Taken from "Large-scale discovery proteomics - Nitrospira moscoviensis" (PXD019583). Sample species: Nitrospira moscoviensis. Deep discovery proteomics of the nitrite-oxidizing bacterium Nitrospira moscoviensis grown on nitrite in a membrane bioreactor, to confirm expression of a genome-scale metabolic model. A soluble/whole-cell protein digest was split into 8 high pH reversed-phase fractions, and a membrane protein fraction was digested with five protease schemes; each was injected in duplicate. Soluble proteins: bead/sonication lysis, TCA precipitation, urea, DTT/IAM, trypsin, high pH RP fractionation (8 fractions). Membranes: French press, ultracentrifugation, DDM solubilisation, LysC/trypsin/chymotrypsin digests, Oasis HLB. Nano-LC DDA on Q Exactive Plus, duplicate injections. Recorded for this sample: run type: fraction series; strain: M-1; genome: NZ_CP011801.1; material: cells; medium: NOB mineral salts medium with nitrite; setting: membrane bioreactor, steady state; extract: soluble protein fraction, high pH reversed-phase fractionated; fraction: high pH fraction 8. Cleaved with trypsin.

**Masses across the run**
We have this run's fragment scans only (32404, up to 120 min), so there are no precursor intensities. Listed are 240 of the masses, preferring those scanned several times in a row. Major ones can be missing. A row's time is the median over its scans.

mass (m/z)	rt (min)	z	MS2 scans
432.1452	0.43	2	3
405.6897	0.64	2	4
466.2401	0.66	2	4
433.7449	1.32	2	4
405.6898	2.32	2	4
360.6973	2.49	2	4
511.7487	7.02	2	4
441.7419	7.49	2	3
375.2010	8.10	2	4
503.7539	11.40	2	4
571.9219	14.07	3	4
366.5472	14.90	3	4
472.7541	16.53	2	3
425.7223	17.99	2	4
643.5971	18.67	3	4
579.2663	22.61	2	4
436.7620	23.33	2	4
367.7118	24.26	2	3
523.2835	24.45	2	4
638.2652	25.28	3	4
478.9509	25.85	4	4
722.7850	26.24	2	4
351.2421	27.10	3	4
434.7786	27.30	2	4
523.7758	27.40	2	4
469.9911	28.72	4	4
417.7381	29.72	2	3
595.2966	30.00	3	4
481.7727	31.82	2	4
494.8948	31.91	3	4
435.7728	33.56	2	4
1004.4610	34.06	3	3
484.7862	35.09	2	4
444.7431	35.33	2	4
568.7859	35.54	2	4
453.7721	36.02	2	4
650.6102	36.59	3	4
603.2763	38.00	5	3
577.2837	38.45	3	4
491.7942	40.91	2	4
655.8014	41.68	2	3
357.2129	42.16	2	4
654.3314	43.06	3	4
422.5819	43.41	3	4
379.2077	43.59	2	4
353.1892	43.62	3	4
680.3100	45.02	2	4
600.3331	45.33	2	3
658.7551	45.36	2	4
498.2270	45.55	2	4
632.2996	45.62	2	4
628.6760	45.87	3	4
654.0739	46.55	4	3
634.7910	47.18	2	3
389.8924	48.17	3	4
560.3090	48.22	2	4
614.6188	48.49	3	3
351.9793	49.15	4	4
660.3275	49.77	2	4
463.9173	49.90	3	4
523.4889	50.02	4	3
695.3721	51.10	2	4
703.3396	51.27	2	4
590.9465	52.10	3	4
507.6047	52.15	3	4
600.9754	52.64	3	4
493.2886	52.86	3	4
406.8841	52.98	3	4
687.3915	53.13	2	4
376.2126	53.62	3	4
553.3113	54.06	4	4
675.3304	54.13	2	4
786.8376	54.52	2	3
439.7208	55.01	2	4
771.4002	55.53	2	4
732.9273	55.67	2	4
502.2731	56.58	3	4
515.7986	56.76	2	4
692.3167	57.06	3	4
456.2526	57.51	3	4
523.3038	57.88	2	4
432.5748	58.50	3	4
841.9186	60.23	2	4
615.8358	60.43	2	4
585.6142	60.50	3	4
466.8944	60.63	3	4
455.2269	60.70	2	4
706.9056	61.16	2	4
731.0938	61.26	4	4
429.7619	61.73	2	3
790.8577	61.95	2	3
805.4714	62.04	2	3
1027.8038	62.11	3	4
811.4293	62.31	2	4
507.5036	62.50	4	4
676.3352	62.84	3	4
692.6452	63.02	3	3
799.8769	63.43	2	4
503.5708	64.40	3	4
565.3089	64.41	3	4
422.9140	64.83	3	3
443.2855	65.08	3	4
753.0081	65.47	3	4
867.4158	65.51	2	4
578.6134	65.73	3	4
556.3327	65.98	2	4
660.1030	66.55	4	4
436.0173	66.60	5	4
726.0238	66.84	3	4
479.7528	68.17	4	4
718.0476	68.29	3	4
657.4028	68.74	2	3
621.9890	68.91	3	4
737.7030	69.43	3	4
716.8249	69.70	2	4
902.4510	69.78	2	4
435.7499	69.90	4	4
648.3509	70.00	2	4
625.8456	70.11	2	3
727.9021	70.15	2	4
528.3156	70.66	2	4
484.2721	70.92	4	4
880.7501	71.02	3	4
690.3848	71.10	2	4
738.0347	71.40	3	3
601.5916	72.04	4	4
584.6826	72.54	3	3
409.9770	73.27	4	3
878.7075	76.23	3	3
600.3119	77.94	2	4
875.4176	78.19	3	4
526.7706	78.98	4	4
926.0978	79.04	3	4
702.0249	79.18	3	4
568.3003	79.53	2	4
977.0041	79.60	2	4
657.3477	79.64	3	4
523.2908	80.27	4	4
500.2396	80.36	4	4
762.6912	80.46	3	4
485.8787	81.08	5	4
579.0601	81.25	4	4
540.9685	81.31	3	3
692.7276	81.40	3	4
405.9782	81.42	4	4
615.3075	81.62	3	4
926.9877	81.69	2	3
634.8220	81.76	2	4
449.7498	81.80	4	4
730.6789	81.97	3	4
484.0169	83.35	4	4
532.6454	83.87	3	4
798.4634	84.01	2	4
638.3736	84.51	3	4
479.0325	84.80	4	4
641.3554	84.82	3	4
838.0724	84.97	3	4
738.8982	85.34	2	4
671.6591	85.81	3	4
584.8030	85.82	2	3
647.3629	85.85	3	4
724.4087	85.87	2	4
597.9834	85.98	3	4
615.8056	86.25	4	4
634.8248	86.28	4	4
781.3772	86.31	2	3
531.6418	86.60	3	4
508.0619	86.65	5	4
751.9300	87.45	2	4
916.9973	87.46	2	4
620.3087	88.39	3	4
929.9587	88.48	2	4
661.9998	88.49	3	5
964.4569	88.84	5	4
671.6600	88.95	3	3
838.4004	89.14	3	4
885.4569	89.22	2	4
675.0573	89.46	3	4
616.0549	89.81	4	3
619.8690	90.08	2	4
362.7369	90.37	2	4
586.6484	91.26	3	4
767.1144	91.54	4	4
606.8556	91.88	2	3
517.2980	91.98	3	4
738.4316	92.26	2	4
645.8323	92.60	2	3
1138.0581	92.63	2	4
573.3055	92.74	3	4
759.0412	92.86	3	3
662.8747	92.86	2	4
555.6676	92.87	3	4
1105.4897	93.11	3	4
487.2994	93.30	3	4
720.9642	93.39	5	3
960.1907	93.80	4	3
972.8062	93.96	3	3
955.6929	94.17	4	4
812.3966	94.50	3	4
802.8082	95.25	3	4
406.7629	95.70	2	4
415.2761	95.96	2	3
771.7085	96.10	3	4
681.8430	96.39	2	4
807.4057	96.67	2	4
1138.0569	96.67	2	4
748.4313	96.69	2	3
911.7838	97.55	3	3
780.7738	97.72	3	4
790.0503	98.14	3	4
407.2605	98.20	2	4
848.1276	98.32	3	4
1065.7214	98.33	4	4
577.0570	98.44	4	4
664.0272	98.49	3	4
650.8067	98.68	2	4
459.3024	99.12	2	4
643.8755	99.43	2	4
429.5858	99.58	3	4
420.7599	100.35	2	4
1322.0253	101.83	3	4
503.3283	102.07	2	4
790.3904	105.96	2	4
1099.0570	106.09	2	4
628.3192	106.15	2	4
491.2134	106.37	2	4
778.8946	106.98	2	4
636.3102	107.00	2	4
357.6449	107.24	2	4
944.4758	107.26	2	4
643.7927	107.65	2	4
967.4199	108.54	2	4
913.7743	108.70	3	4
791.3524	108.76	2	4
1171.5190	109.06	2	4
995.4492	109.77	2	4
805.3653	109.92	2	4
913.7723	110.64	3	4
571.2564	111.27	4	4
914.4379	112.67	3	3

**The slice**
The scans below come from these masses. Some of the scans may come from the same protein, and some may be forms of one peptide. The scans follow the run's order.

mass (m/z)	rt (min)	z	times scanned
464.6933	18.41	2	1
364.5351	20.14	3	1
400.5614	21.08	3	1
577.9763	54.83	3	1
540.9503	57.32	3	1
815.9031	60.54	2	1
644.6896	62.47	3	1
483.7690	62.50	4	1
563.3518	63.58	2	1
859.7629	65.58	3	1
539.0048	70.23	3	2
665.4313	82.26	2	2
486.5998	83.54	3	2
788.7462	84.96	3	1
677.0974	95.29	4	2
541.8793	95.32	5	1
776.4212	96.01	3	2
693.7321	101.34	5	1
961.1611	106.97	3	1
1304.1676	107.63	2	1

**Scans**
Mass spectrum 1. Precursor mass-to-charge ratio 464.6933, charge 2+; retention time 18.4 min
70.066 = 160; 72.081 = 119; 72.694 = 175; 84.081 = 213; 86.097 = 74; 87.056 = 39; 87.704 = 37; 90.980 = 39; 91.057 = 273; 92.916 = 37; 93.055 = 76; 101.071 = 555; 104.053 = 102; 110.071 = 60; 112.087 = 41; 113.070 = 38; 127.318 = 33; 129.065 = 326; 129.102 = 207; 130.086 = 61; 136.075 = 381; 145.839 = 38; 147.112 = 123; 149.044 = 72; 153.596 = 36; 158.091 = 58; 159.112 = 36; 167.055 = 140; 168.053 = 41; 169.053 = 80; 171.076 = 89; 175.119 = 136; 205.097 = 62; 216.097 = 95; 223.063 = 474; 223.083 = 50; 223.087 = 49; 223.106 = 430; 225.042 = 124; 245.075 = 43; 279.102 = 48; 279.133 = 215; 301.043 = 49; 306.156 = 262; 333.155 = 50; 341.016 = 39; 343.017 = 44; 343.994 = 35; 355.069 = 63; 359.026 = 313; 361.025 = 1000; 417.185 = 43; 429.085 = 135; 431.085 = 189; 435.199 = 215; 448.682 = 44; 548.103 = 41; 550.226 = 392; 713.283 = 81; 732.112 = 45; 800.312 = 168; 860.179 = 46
Peak labels:
175.119 y1 +R
306.156 y2 +M
435.199 y3 +E
550.226 y4 +D
713.283 y5 +Y
800.312 y6 +S
129.065 b2 +GA
216.097 b3 +S
158.091 y1-NH3
417.185 y3-H2O
101.071 a2
104.053 M immonium
112.087 R-NH3 immonium
136.075 Y immonium
Likeliest peptide: GASYDEMR
Conf.: 99%
Not ruled out: none

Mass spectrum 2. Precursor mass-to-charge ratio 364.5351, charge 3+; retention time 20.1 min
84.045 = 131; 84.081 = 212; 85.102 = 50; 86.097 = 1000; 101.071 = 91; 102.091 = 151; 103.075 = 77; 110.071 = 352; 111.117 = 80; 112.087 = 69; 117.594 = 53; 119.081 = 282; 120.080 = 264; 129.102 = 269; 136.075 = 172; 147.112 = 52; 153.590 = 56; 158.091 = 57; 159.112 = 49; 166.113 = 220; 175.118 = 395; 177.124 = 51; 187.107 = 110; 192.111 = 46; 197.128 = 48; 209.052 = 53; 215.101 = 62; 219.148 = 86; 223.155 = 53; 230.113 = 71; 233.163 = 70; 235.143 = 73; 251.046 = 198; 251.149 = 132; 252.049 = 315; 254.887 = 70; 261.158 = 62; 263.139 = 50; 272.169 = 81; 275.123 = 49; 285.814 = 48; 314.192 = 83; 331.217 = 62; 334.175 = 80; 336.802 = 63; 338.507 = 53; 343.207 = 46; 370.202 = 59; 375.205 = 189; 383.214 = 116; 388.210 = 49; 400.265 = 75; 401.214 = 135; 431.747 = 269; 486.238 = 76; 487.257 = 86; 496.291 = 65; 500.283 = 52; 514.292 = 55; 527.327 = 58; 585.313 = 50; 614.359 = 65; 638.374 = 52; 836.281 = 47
Peak labels:
175.118 y1 +R
331.217 y2 +R
166.113 y2^2
375.205 y6^2
431.747 y7^2 +I
230.113 b2 +TQ
158.091 y1-NH3
314.192 y2-NH3
486.238 y4-NH3
585.313 y5-NH3
84.045 Q-NH3 immonium
86.097 L/I immonium
101.071 Q immonium
112.087 R-NH3 immonium
120.080 F immonium
Likeliest peptide: TQIFVGDRR
Conf.: 99%
Not ruled out: none

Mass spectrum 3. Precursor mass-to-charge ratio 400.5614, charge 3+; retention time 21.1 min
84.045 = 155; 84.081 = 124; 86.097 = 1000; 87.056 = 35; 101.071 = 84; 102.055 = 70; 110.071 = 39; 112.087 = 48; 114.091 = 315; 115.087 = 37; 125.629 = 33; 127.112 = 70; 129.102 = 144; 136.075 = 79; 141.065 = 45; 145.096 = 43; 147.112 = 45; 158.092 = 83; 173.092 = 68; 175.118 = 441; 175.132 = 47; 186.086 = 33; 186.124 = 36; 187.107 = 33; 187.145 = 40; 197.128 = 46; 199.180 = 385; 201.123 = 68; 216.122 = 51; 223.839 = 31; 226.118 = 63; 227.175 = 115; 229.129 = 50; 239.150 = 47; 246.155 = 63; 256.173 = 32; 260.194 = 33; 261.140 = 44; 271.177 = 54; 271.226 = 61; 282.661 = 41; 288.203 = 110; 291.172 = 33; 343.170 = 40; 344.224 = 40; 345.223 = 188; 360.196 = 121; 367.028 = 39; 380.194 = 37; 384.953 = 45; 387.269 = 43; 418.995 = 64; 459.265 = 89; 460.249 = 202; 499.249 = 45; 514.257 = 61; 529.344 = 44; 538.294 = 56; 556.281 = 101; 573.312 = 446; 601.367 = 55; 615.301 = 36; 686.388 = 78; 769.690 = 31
Peak labels:
175.118 y1 +R
246.155 y2 +A
216.122 y4^2 +NA
227.175 b2 +II
158.092 y1-NH3
229.129 y2-NH3
538.294 b5-NH3
199.180 a2
84.045 E-H2O immonium
86.097 L/I immonium
87.056 N immonium
101.071 Q immonium
102.055 E immonium
112.087 R-NH3 immonium
Likeliest peptide: IIQEALTNAAR
Conf.: 55%
Not ruled out: KTPQTALDVAR 20%
The fragments do not clearly separate these candidates.

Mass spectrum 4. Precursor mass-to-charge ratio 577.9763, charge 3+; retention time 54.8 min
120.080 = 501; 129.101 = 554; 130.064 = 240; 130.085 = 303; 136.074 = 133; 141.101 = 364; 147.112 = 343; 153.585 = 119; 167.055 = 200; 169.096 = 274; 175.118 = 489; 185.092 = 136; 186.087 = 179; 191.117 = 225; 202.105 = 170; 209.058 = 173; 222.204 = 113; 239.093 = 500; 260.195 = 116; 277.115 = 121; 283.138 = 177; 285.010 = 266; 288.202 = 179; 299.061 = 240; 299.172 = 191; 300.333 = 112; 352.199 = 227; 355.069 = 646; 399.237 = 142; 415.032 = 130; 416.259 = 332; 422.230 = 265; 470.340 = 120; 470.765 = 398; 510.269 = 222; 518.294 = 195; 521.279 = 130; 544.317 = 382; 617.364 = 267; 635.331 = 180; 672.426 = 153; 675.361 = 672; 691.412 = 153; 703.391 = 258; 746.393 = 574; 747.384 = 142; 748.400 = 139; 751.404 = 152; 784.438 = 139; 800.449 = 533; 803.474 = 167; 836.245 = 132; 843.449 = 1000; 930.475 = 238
Peak labels:
175.118 y1 +R
288.202 y2 +L
416.259 y3 +Q
544.317 y4 +Q
675.361 y5 +M
746.393 y6 +A
843.449 y7 +P
422.230 y7^2
930.475 y8 +S
518.294 b4
617.364 b5 +V
399.237 y3-NH3
784.438 b7-H2O
120.080 F immonium
Likeliest peptide: KFELVGQSPAMQQLR
Conf.: 99%
Not ruled out: none

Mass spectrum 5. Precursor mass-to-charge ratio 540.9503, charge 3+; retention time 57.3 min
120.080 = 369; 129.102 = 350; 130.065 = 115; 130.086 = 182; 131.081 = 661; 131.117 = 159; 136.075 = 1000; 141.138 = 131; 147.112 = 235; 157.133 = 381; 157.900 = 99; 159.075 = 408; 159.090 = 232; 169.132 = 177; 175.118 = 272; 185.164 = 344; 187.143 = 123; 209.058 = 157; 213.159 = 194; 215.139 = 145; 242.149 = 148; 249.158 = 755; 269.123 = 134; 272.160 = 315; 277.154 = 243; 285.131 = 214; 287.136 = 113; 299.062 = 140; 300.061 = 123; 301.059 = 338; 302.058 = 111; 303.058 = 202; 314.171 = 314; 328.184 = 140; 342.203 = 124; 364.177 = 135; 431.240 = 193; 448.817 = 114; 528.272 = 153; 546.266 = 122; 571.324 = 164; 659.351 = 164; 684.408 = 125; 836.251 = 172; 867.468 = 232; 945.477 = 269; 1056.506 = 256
Peak labels:
147.112 y1 +K
431.240 y3 +FH
546.266 y4 +D
659.351 y5 +L
945.477 y8 +GTQ
159.075 b2 +SA
272.160 b3 +I
129.102 y1-H2O
130.086 y1-NH3
1056.506 y9-NH3
131.081 a2
269.123 int QGT-H2O
287.136 int QGT
120.080 F immonium
136.075 Y immonium
Likeliest peptide: SAIYLQGTQLDFHK
Conf.: 99%
Not ruled out: none

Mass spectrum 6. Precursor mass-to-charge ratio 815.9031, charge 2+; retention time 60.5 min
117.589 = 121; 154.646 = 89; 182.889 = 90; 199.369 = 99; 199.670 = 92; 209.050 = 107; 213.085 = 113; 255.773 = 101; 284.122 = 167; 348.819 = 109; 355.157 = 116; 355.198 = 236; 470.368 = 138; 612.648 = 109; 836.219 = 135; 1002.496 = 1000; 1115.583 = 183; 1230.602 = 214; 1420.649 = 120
Peak labels:
1002.496 y8
1115.583 y9 +I
1230.602 y10 +D
213.085 b2-H2O
284.122 b3-H2O
Likeliest peptide: ETAVDIPEQVC[Carbamidomethyl]ITR
Conf.: 60%
Not ruled out: none

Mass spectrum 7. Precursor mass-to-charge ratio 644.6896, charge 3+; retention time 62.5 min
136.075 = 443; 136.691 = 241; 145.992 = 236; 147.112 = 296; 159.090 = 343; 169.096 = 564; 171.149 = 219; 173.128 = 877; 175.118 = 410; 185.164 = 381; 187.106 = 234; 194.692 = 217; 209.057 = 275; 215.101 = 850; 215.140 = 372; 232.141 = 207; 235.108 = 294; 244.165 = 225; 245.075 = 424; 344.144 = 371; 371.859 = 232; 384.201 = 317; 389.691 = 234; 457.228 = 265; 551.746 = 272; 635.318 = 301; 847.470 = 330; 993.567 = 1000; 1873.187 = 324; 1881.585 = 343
Peak labels:
147.112 y1 +K
993.567 y9
215.101 b2 +VD
344.144 b3 +E
457.228 b4 +I
187.106 a2
384.201 int VFH
Likeliest peptide: VDEIVVFHPLGTEHLVK
Conf.: 90%
Not ruled out: none

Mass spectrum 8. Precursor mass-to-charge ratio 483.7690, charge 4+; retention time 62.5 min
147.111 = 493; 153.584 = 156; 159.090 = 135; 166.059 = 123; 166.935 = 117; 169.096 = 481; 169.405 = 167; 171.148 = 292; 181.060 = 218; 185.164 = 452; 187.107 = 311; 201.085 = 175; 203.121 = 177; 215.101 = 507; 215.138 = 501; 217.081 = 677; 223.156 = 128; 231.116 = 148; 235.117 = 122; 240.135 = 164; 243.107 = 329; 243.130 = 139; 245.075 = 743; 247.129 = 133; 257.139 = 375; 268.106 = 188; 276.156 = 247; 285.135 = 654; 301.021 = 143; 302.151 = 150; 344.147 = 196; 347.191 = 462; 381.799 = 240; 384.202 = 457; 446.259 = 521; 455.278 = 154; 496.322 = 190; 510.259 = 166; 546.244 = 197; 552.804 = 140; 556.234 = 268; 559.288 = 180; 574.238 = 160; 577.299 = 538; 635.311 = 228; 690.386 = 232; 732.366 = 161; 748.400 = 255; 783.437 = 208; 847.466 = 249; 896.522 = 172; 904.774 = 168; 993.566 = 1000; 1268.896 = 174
The same neutral mass as scan 7, in a different charge state and at about the same time. Shared peaks include scan 7's b2, b3, y1 and y9.
Peak labels:
147.111 y1 +K
496.322 y4 +HLV
783.437 y7 +GTE
896.522 y8 +L
993.566 y9 +P
215.101 b2 +VD
344.147 b3 +E
187.107 a2
384.202 int VFH
635.311 int PLGTEH
Likeliest peptide: VDEIVVFHPLGTEHLVK
Conf.: 90%
Not ruled out: none

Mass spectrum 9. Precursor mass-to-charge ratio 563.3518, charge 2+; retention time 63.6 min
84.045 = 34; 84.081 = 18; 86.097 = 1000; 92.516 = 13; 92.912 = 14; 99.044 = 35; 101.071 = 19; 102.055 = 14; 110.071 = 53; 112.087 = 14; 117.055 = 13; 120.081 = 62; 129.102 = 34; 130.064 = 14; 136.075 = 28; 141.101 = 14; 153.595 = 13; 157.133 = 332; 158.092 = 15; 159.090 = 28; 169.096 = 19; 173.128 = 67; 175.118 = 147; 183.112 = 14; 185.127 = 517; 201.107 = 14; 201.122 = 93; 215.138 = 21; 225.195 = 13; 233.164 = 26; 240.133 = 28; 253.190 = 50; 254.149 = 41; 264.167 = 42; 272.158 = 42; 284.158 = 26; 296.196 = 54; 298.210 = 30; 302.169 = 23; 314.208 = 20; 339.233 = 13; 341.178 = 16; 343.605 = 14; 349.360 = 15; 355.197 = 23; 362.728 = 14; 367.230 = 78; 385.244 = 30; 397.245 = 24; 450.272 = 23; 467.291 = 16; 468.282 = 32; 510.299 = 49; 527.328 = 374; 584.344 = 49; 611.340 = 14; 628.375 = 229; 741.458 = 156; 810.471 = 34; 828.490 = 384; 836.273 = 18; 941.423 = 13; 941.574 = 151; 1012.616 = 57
Peak labels:
175.118 y1 +R
527.328 y5
264.167 y5^2
628.375 y6 +T
741.458 y7 +L
828.490 y8 +S
941.574 y9 +L
1012.616 y10 +A
185.127 b2 +IA
298.210 b3 +L
385.244 b4 +S
158.092 y1-NH3
510.299 y5-NH3
367.230 b4-H2O
157.133 a2
141.101 int PA-CO
169.096 int PA
173.128 int LS-CO
183.112 int LS-H2O
201.122 int LS
215.138 int LT
240.133 int PAA
254.149 int ALS-H2O
272.158 int ALS
284.158 int SLT-H2O
296.196 int LSL-H2O
302.169 int SLT
314.208 int LSL
341.178 int TPAA
86.097 L/I immonium
112.087 R-NH3 immonium
Likeliest peptide: IALSLTPAALR
Conf.: 99%
Not ruled out: none

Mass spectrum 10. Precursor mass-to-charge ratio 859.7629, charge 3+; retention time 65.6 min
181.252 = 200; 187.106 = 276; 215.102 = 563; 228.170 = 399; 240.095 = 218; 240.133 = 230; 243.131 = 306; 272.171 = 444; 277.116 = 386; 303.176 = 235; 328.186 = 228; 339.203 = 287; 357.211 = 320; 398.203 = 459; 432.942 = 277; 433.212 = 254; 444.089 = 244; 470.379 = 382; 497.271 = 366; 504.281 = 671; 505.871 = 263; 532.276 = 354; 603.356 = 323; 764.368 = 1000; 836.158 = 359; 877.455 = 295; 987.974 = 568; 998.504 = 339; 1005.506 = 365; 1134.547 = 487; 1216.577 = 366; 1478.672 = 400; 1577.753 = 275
Peak labels:
1216.577 y12
1478.672 y14 +MM
1577.753 y15 +V
987.974 y19^2
228.170 b2 +VK
357.211 b3 +E
504.281 b4 +F
603.356 b5 +V
339.203 b3-H2O
398.203 int PTAQ
497.271 int PTAQV
Likeliest peptide: VKEFVPTAQVMMMSGHGSIETAVK
Conf.: 90%
Not ruled out: none

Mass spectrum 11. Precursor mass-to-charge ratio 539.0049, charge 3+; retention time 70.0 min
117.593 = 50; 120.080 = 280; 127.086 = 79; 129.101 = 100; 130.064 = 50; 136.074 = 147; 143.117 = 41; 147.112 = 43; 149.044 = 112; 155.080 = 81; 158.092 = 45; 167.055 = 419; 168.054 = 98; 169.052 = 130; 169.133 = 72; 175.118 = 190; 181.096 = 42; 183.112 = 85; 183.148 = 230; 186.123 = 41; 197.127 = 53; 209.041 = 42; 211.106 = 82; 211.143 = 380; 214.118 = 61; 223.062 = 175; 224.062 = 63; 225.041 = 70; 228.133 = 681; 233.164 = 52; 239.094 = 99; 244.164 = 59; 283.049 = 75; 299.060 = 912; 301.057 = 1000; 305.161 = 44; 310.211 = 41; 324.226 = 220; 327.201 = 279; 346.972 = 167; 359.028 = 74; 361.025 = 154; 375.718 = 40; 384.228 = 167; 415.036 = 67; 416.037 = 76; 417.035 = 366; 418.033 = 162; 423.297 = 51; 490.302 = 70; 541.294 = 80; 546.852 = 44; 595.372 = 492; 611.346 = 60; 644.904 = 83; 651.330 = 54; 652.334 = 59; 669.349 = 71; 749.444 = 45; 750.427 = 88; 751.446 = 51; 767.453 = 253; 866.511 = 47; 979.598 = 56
Peak labels:
175.118 y1 +R
767.453 y6
384.228 y6^2
866.511 y7 +V
979.598 y8 +I
490.302 y8^2
546.852 y9^2 +I
595.372 y10^2 +P
644.904 y11^2 +V
228.133 b2 +LN
327.201 b3 +V
158.092 y1-NH3
749.444 y6-H2O
750.427 y6-NH3
375.718 y6-NH3^2
211.106 b2-NH3
310.211 int VPI
324.226 int PII
423.297 int VPII
Likeliest peptide: LNVVPIIVPPLRER
Conf.: 99%
Not ruled out: none

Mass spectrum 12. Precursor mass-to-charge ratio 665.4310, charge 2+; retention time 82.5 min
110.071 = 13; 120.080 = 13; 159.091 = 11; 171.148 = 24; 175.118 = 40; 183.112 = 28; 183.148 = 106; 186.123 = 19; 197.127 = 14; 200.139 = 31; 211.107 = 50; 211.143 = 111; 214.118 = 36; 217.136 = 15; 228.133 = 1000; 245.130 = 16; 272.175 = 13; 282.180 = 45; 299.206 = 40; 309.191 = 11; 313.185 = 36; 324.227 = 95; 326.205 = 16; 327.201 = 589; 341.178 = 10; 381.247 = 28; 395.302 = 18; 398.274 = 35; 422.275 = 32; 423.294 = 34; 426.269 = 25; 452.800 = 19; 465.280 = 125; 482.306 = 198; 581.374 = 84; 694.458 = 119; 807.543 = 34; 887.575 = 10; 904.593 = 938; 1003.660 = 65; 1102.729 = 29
Against scan 11, this peptide measures about 285.15 Da lighter. Recurring here: scan 11's b2, b3 and y1. Moved by the same mass, divided by the ion's charge: that scan's y6 to 482.306 (y4 here), y7 to 581.374 (y5 here), y8 to 694.458 (y6 here), y10^2 to 452.800 (y8^2 here).
Peak labels:
175.118 y1 +R
482.306 y4 +PPL
581.374 y5 +V
694.458 y6 +I
807.543 y7 +I
904.593 y8 +P
452.800 y8^2
1003.660 y9 +V
1102.729 y10 +V
228.133 b2 +LN
327.201 b3 +V
426.269 b4 +V
465.280 y4-NH3
887.575 y8-NH3
211.107 b2-NH3
309.191 b3-H2O
200.139 a2
299.206 a3
398.274 a4
183.148 int PI-CO
186.123 int NV-CO
197.127 int VP
211.143 int PI
214.118 int NV
313.185 int NVV
324.227 int PII
423.294 int VPII
Likeliest peptide: LNVVPIIVPPLR
Conf.: 99%
Not ruled out: none

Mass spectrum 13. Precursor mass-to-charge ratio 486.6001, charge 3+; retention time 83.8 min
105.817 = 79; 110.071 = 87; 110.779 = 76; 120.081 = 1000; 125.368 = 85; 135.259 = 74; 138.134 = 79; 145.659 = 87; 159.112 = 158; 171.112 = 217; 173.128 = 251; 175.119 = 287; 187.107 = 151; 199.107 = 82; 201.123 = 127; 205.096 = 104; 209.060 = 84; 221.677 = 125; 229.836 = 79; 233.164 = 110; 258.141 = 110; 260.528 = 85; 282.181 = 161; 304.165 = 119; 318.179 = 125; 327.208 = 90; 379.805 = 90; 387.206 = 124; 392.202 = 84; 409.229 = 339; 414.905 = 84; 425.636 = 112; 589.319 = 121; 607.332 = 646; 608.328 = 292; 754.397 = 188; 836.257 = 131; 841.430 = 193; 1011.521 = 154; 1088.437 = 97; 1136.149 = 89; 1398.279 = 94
Peak labels:
175.119 y1 +R
409.229 y3 +PH
607.332 y5 +PT
304.165 y5^2
754.397 y6 +F
841.430 y7 +S
1011.521 y9 +GL
187.107 b2 +VS
392.202 y3-NH3
589.319 y5-H2O
282.181 b3-H2O
159.112 a2
171.112 int GL
173.128 int SL-CO
199.107 int PT
201.123 int SL
205.096 int FG
318.179 int LFG
110.071 H immonium
120.081 F immonium
Likeliest peptide: VSLFGLSFPTPHR
Conf.: 99%
Not ruled out: none

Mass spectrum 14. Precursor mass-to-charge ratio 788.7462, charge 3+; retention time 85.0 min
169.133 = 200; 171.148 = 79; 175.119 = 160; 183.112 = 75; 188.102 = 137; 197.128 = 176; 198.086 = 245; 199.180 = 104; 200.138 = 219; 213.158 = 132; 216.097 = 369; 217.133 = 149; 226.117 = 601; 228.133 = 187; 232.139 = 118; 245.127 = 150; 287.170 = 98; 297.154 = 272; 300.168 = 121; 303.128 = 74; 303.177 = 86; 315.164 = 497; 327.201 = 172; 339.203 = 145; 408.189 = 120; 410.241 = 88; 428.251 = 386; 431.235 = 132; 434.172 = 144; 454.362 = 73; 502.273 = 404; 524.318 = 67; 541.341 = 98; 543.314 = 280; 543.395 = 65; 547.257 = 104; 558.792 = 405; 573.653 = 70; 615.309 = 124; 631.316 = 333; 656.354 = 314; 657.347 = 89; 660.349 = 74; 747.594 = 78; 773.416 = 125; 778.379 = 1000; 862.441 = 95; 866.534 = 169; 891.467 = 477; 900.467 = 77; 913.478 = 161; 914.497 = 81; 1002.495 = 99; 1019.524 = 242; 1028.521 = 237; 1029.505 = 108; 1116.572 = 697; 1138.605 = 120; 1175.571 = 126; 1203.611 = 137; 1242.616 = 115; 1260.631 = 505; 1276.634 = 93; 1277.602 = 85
Peak labels:
175.119 y1 +R
303.177 y2 +Q
431.235 y3 +Q
502.273 y4 +A
631.316 y5 +E
778.379 y6 +F
891.467 y7 +I
1019.524 y8 +Q
1116.572 y9 +P
558.792 y9^2
1203.611 y10 +S
1260.631 y11 +G
216.097 b2 +NT
315.164 b3 +V
428.251 b4 +L
1002.495 y8-NH3
1242.616 y11-H2O
198.086 b2-H2O
297.154 b3-H2O
410.241 b4-H2O
188.102 a2
287.170 a3
200.138 int NI-CO
213.158 int VL
226.117 int PQ
228.133 int NI
303.128 int TSN
339.203 int PQI
615.309 int PQIFE
Likeliest peptide: NTVLIM[Oxidation]TSNIGSPQIFEAQQR at M+1
Conf.: 85%
Not ruled out: none

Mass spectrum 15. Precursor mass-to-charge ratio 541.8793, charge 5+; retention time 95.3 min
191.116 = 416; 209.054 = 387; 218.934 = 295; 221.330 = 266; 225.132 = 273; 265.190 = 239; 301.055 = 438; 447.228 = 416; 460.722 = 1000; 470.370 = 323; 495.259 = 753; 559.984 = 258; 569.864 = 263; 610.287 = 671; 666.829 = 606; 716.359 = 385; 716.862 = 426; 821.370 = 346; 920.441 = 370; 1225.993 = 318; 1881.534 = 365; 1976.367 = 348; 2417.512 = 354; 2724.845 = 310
Peak labels:
447.228 y4
495.259 y9^2
610.287 y11^2 +DD
666.829 y12^2 +L
716.359 y13^2 +V
821.370 b7
920.441 b8 +V
460.722 b8^2
716.862 y13^2+i
Likeliest peptide: AHHDVFNVLLQVLDDGRLTDSQGR
Conf.: 90%
Not ruled out: none

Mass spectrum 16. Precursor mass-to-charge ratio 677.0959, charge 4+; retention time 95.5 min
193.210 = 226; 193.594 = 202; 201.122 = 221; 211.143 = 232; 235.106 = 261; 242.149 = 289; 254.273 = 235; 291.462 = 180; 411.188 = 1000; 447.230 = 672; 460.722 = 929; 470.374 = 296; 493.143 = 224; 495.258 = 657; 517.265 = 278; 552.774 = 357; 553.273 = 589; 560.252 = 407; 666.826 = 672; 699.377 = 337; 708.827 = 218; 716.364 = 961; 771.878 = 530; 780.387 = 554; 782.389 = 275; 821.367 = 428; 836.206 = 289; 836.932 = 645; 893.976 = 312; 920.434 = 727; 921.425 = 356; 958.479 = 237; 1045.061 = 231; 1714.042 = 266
Same neutral mass as scan 15, at another charge and at about the same time. The peaks in common include that scan's b7, b8, b8^2, y4, y9^2, y12^2 and y13^2.
Peak labels:
447.230 y4
495.258 y9^2
552.774 y10^2 +D
666.826 y12^2 +LD
716.364 y13^2 +V
780.387 y14^2 +Q
836.932 y15^2 +L
560.252 b5
821.367 b7 +FN
411.188 b7^2
920.434 b8 +V
460.722 b8^2
517.265 b9^2 +L
771.878 y14-NH3^2
242.149 int LQ
Likeliest peptide: AHHDVFNVLLQVLDDGRLTDSQGR
Conf.: 90%
Not ruled out: none

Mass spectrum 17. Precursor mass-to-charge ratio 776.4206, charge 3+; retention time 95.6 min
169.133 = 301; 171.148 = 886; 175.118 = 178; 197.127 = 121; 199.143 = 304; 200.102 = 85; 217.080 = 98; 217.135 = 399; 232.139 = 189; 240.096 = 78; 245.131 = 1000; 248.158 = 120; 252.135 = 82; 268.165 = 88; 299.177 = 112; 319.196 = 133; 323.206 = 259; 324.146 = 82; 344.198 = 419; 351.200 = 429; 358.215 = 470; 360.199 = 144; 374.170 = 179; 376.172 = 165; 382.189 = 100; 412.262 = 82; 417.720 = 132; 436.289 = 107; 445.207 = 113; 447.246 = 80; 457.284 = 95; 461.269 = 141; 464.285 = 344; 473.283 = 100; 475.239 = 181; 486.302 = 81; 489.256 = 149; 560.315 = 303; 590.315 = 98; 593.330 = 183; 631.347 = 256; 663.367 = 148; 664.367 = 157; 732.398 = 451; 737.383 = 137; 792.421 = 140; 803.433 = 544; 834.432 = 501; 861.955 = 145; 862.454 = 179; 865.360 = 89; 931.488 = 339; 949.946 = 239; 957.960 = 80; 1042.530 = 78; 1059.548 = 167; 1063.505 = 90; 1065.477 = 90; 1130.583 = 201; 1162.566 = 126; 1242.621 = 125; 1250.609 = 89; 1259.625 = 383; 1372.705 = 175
Peak labels:
175.118 y1 +R
232.139 y2 +G
360.199 y3 +Q
473.283 y4 +L
560.315 y5 +S
631.347 y6 +A
732.398 y7 +T
803.433 y8 +A
931.488 y9 +Q
1059.548 y10 +Q
1130.583 y11 +A
1259.625 y12 +E
1372.705 y13 +I
861.955 y17^2
245.131 b2 +LM
358.215 b3 +I
1042.530 y10-NH3
217.135 a2
169.133 int VP-CO
197.127 int VP
200.102 int AQ
252.135 int PGP
351.200 int VPGP
464.285 int PGPVI
593.330 int PGPVIE
862.454 y17^2+i
Likeliest peptide: LMIM[Oxidation]VPGPVIEAQQATASLQGR at M+1
Conf.: 70%
Not ruled out: LMIMVP[Oxidation]GPVIEAQQATASLQGR at M+1 20%
The doubt is over which residue is modified.

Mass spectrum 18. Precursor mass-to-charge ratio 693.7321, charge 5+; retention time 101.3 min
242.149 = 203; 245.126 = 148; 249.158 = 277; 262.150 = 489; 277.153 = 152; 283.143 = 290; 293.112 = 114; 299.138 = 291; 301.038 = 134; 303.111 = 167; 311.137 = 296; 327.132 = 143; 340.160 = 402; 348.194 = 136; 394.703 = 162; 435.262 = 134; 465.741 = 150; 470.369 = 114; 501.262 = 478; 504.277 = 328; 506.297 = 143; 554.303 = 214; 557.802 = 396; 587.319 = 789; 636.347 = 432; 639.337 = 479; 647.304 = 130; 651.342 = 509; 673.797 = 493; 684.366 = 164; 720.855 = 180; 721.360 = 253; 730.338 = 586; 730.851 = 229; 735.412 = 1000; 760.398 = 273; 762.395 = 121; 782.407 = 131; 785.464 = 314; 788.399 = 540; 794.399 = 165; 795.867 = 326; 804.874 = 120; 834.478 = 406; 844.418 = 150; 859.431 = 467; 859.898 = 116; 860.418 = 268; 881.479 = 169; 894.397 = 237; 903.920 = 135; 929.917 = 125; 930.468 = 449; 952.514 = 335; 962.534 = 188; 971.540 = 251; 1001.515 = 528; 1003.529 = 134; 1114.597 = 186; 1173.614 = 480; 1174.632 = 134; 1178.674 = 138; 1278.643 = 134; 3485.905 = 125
Peak labels:
262.150 y2 +SR
504.277 y4 +LE
651.342 y5 +F
788.399 y6 +H
394.703 y6^2
859.431 y7 +A
930.468 y8 +A
465.741 y8^2
1001.515 y9 +A
501.262 y9^2
1114.597 y10 +L
557.802 y10^2
639.337 y11^2 +Y
720.855 y12^2 +Y
794.399 y13^2 +F
673.797 b12^2
730.338 b13^2 +I
795.867 b14^2 +M
859.898 b15^2 +Q
245.126 y2-NH3
894.397 b16-H2O^2
929.917 b17-H2O^2
249.158 int YL-CO
277.153 int YL
283.143 int FY-CO
299.138 int YY-CO
303.111 int AAC[Carbamidomethyl]
311.137 int FY
327.132 int YY
721.360 y12^2+i
Likeliest peptide: AAAC[Carbamidomethyl]ELKDDRTDIMQSAFYYLAAAHFLESR at M+1
Conf.: 99%
Not ruled out: none

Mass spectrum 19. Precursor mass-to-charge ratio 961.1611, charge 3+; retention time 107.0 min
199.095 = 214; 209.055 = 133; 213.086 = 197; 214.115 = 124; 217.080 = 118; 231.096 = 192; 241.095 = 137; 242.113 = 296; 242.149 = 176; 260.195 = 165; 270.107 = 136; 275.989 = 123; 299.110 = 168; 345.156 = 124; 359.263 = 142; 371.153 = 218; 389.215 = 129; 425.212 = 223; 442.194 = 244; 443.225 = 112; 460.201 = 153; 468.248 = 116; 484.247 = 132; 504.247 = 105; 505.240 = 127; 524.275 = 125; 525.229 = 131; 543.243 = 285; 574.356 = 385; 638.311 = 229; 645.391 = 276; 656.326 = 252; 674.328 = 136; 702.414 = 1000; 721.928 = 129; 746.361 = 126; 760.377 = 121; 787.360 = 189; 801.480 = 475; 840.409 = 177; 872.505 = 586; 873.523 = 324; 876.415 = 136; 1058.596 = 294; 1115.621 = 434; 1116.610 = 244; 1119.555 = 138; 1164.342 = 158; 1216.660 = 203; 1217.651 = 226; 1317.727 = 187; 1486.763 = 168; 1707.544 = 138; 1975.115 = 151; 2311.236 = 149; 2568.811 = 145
Peak labels:
260.195 y2 +LK
359.263 y3 +V
574.356 y6 +GGT
645.391 y7 +A
702.414 y8 +G
801.480 y9 +V
872.505 y10 +A
1058.596 y11 +W
1115.621 y12 +G
1216.660 y13 +T
1317.727 y14 +T
460.201 b5
674.328 b7 +TL
876.415 b9 +MA
1486.763 y16-NH3
242.113 b3-H2O
371.153 b4-H2O
442.194 b5-H2O
543.243 b6-H2O
656.326 b7-H2O
787.360 b8-H2O
213.086 int TE-H2O
231.096 int TE
242.149 int IQ
345.156 int TGW
389.215 int IQF
504.247 int QFLD
Likeliest peptide: SATEATLMAIQFLDATTGWAVGAGGTVLK at M+1
Conf.: 98%
Not ruled out: none

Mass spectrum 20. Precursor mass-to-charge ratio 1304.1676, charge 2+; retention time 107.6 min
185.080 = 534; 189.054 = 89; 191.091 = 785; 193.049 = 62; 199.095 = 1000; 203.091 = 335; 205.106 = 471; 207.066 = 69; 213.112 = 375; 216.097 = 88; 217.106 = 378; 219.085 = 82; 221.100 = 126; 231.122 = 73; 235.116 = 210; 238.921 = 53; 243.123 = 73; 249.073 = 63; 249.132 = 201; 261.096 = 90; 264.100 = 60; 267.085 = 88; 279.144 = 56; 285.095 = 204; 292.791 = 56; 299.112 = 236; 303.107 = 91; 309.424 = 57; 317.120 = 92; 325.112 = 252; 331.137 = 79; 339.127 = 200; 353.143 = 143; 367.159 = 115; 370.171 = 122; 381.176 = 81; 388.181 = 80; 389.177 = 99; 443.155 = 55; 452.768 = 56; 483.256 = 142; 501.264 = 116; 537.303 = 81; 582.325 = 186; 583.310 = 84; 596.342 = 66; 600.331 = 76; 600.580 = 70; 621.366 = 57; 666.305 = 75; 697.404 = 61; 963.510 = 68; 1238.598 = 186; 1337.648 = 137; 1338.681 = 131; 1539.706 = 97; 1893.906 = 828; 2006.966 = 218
Peak labels:
666.305 y6
963.510 y9 +IAL
1238.598 y12 +GSM
1337.648 y13 +V
1539.706 y15 +SD
1893.906 y19
2006.966 y20 +L
388.181 b4
501.264 b5 +L
600.331 b6 +V
370.171 b4-H2O
483.256 b5-H2O
582.325 b6-H2O
583.310 b6-NH3
Likeliest peptide: ATNTLVLPASVSDVGSMIALAMSAMR at M+1
Conf.: 90%
Not ruled out: none

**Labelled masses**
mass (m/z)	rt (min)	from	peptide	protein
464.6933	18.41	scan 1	GASYDEMR	clpB
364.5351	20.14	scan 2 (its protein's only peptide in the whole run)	TQIFVGDRR	DUF420 domain-containing protein (A0A0K2GGG1) (rests on one peptide)
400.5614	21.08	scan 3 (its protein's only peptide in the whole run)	IIQEALTNAAR (uncertain)	histidine kinase (A0A0K2GI41), if the peptide is right (rests on one peptide)
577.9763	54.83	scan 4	KFELVGQSPAMQQLR	ntrX
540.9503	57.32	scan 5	SAIYLQGTQLDFHK	iscA
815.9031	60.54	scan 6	ETAVDIPEQVC[Carbamidomethyl]ITR (uncertain)	Stoml, if the peptide is right
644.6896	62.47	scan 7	VDEIVVFHPLGTEHLVK	clpB
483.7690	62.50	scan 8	VDEIVVFHPLGTEHLVK	clpB
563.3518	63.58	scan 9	IALSLTPAALR	clpB
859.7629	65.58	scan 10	VKEFVPTAQVMMMSGHGSIETAVK	ntrX
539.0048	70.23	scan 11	LNVVPIIVPPLRER	ntrX
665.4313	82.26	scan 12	LNVVPIIVPPLR	ntrX
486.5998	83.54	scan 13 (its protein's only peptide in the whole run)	VSLFGLSFPTPHR	Photosynthesis system II assembly factor Ycf48/Hcf136-like domain-containing protein (A0A0K2GE69) (rests on one peptide)
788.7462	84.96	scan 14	NTVLIM[Oxidation]TSNIGSPQIFEAQQR at M+1	clpB
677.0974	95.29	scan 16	AHHDVFNVLLQVLDDGRLTDSQGR	clpB
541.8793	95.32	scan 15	AHHDVFNVLLQVLDDGRLTDSQGR	clpB
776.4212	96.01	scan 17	LMIM[Oxidation]VPGPVIEAQQATASLQGR at M+1 (site uncertain)	ntrX
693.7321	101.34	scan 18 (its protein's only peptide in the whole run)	AAAC[Carbamidomethyl]ELKDDRTDIMQSAFYYLAAAHFLESR at M+1	Potassium channel domain-containing protein (A0A0K2GA84) (rests on one peptide)
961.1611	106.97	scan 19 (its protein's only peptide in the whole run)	SATEATLMAIQFLDATTGWAVGAGGTVLK at M+1	Photosynthesis system II assembly factor Ycf48/Hcf136-like domain-containing protein (A0A0K2GE69) (rests on one peptide)
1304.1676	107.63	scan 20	ATNTLVLPASVSDVGSMIALAMSAMR at M+1	Stoml

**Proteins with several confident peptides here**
- Scans 1, 7, 8, 9, 14, 15 and 16: 5 peptides of Chaperone protein ClpB (clpB, A0A0K2GCG7). These scans cover residues 685-708, 714-742, 761-777 and 795-805 of its 865 residues.
- Scans 4, 10, 11, 12 and 17: 5 peptides of Nitrogen assimilation regulatory protein NtrX (ntrX, A0A0K2G9K9). These scans cover residues 68-91, 137-151, 301-314 and 367-388 of its 464 residues.
- Scans 13 and 19: 2 peptides of Photosynthesis system II assembly factor Ycf48/Hcf136-like domain-containing protein (NITMOv2_2479, A0A0K2GE69). These scans cover residues 45-73 and 301-313 of its 330 residues.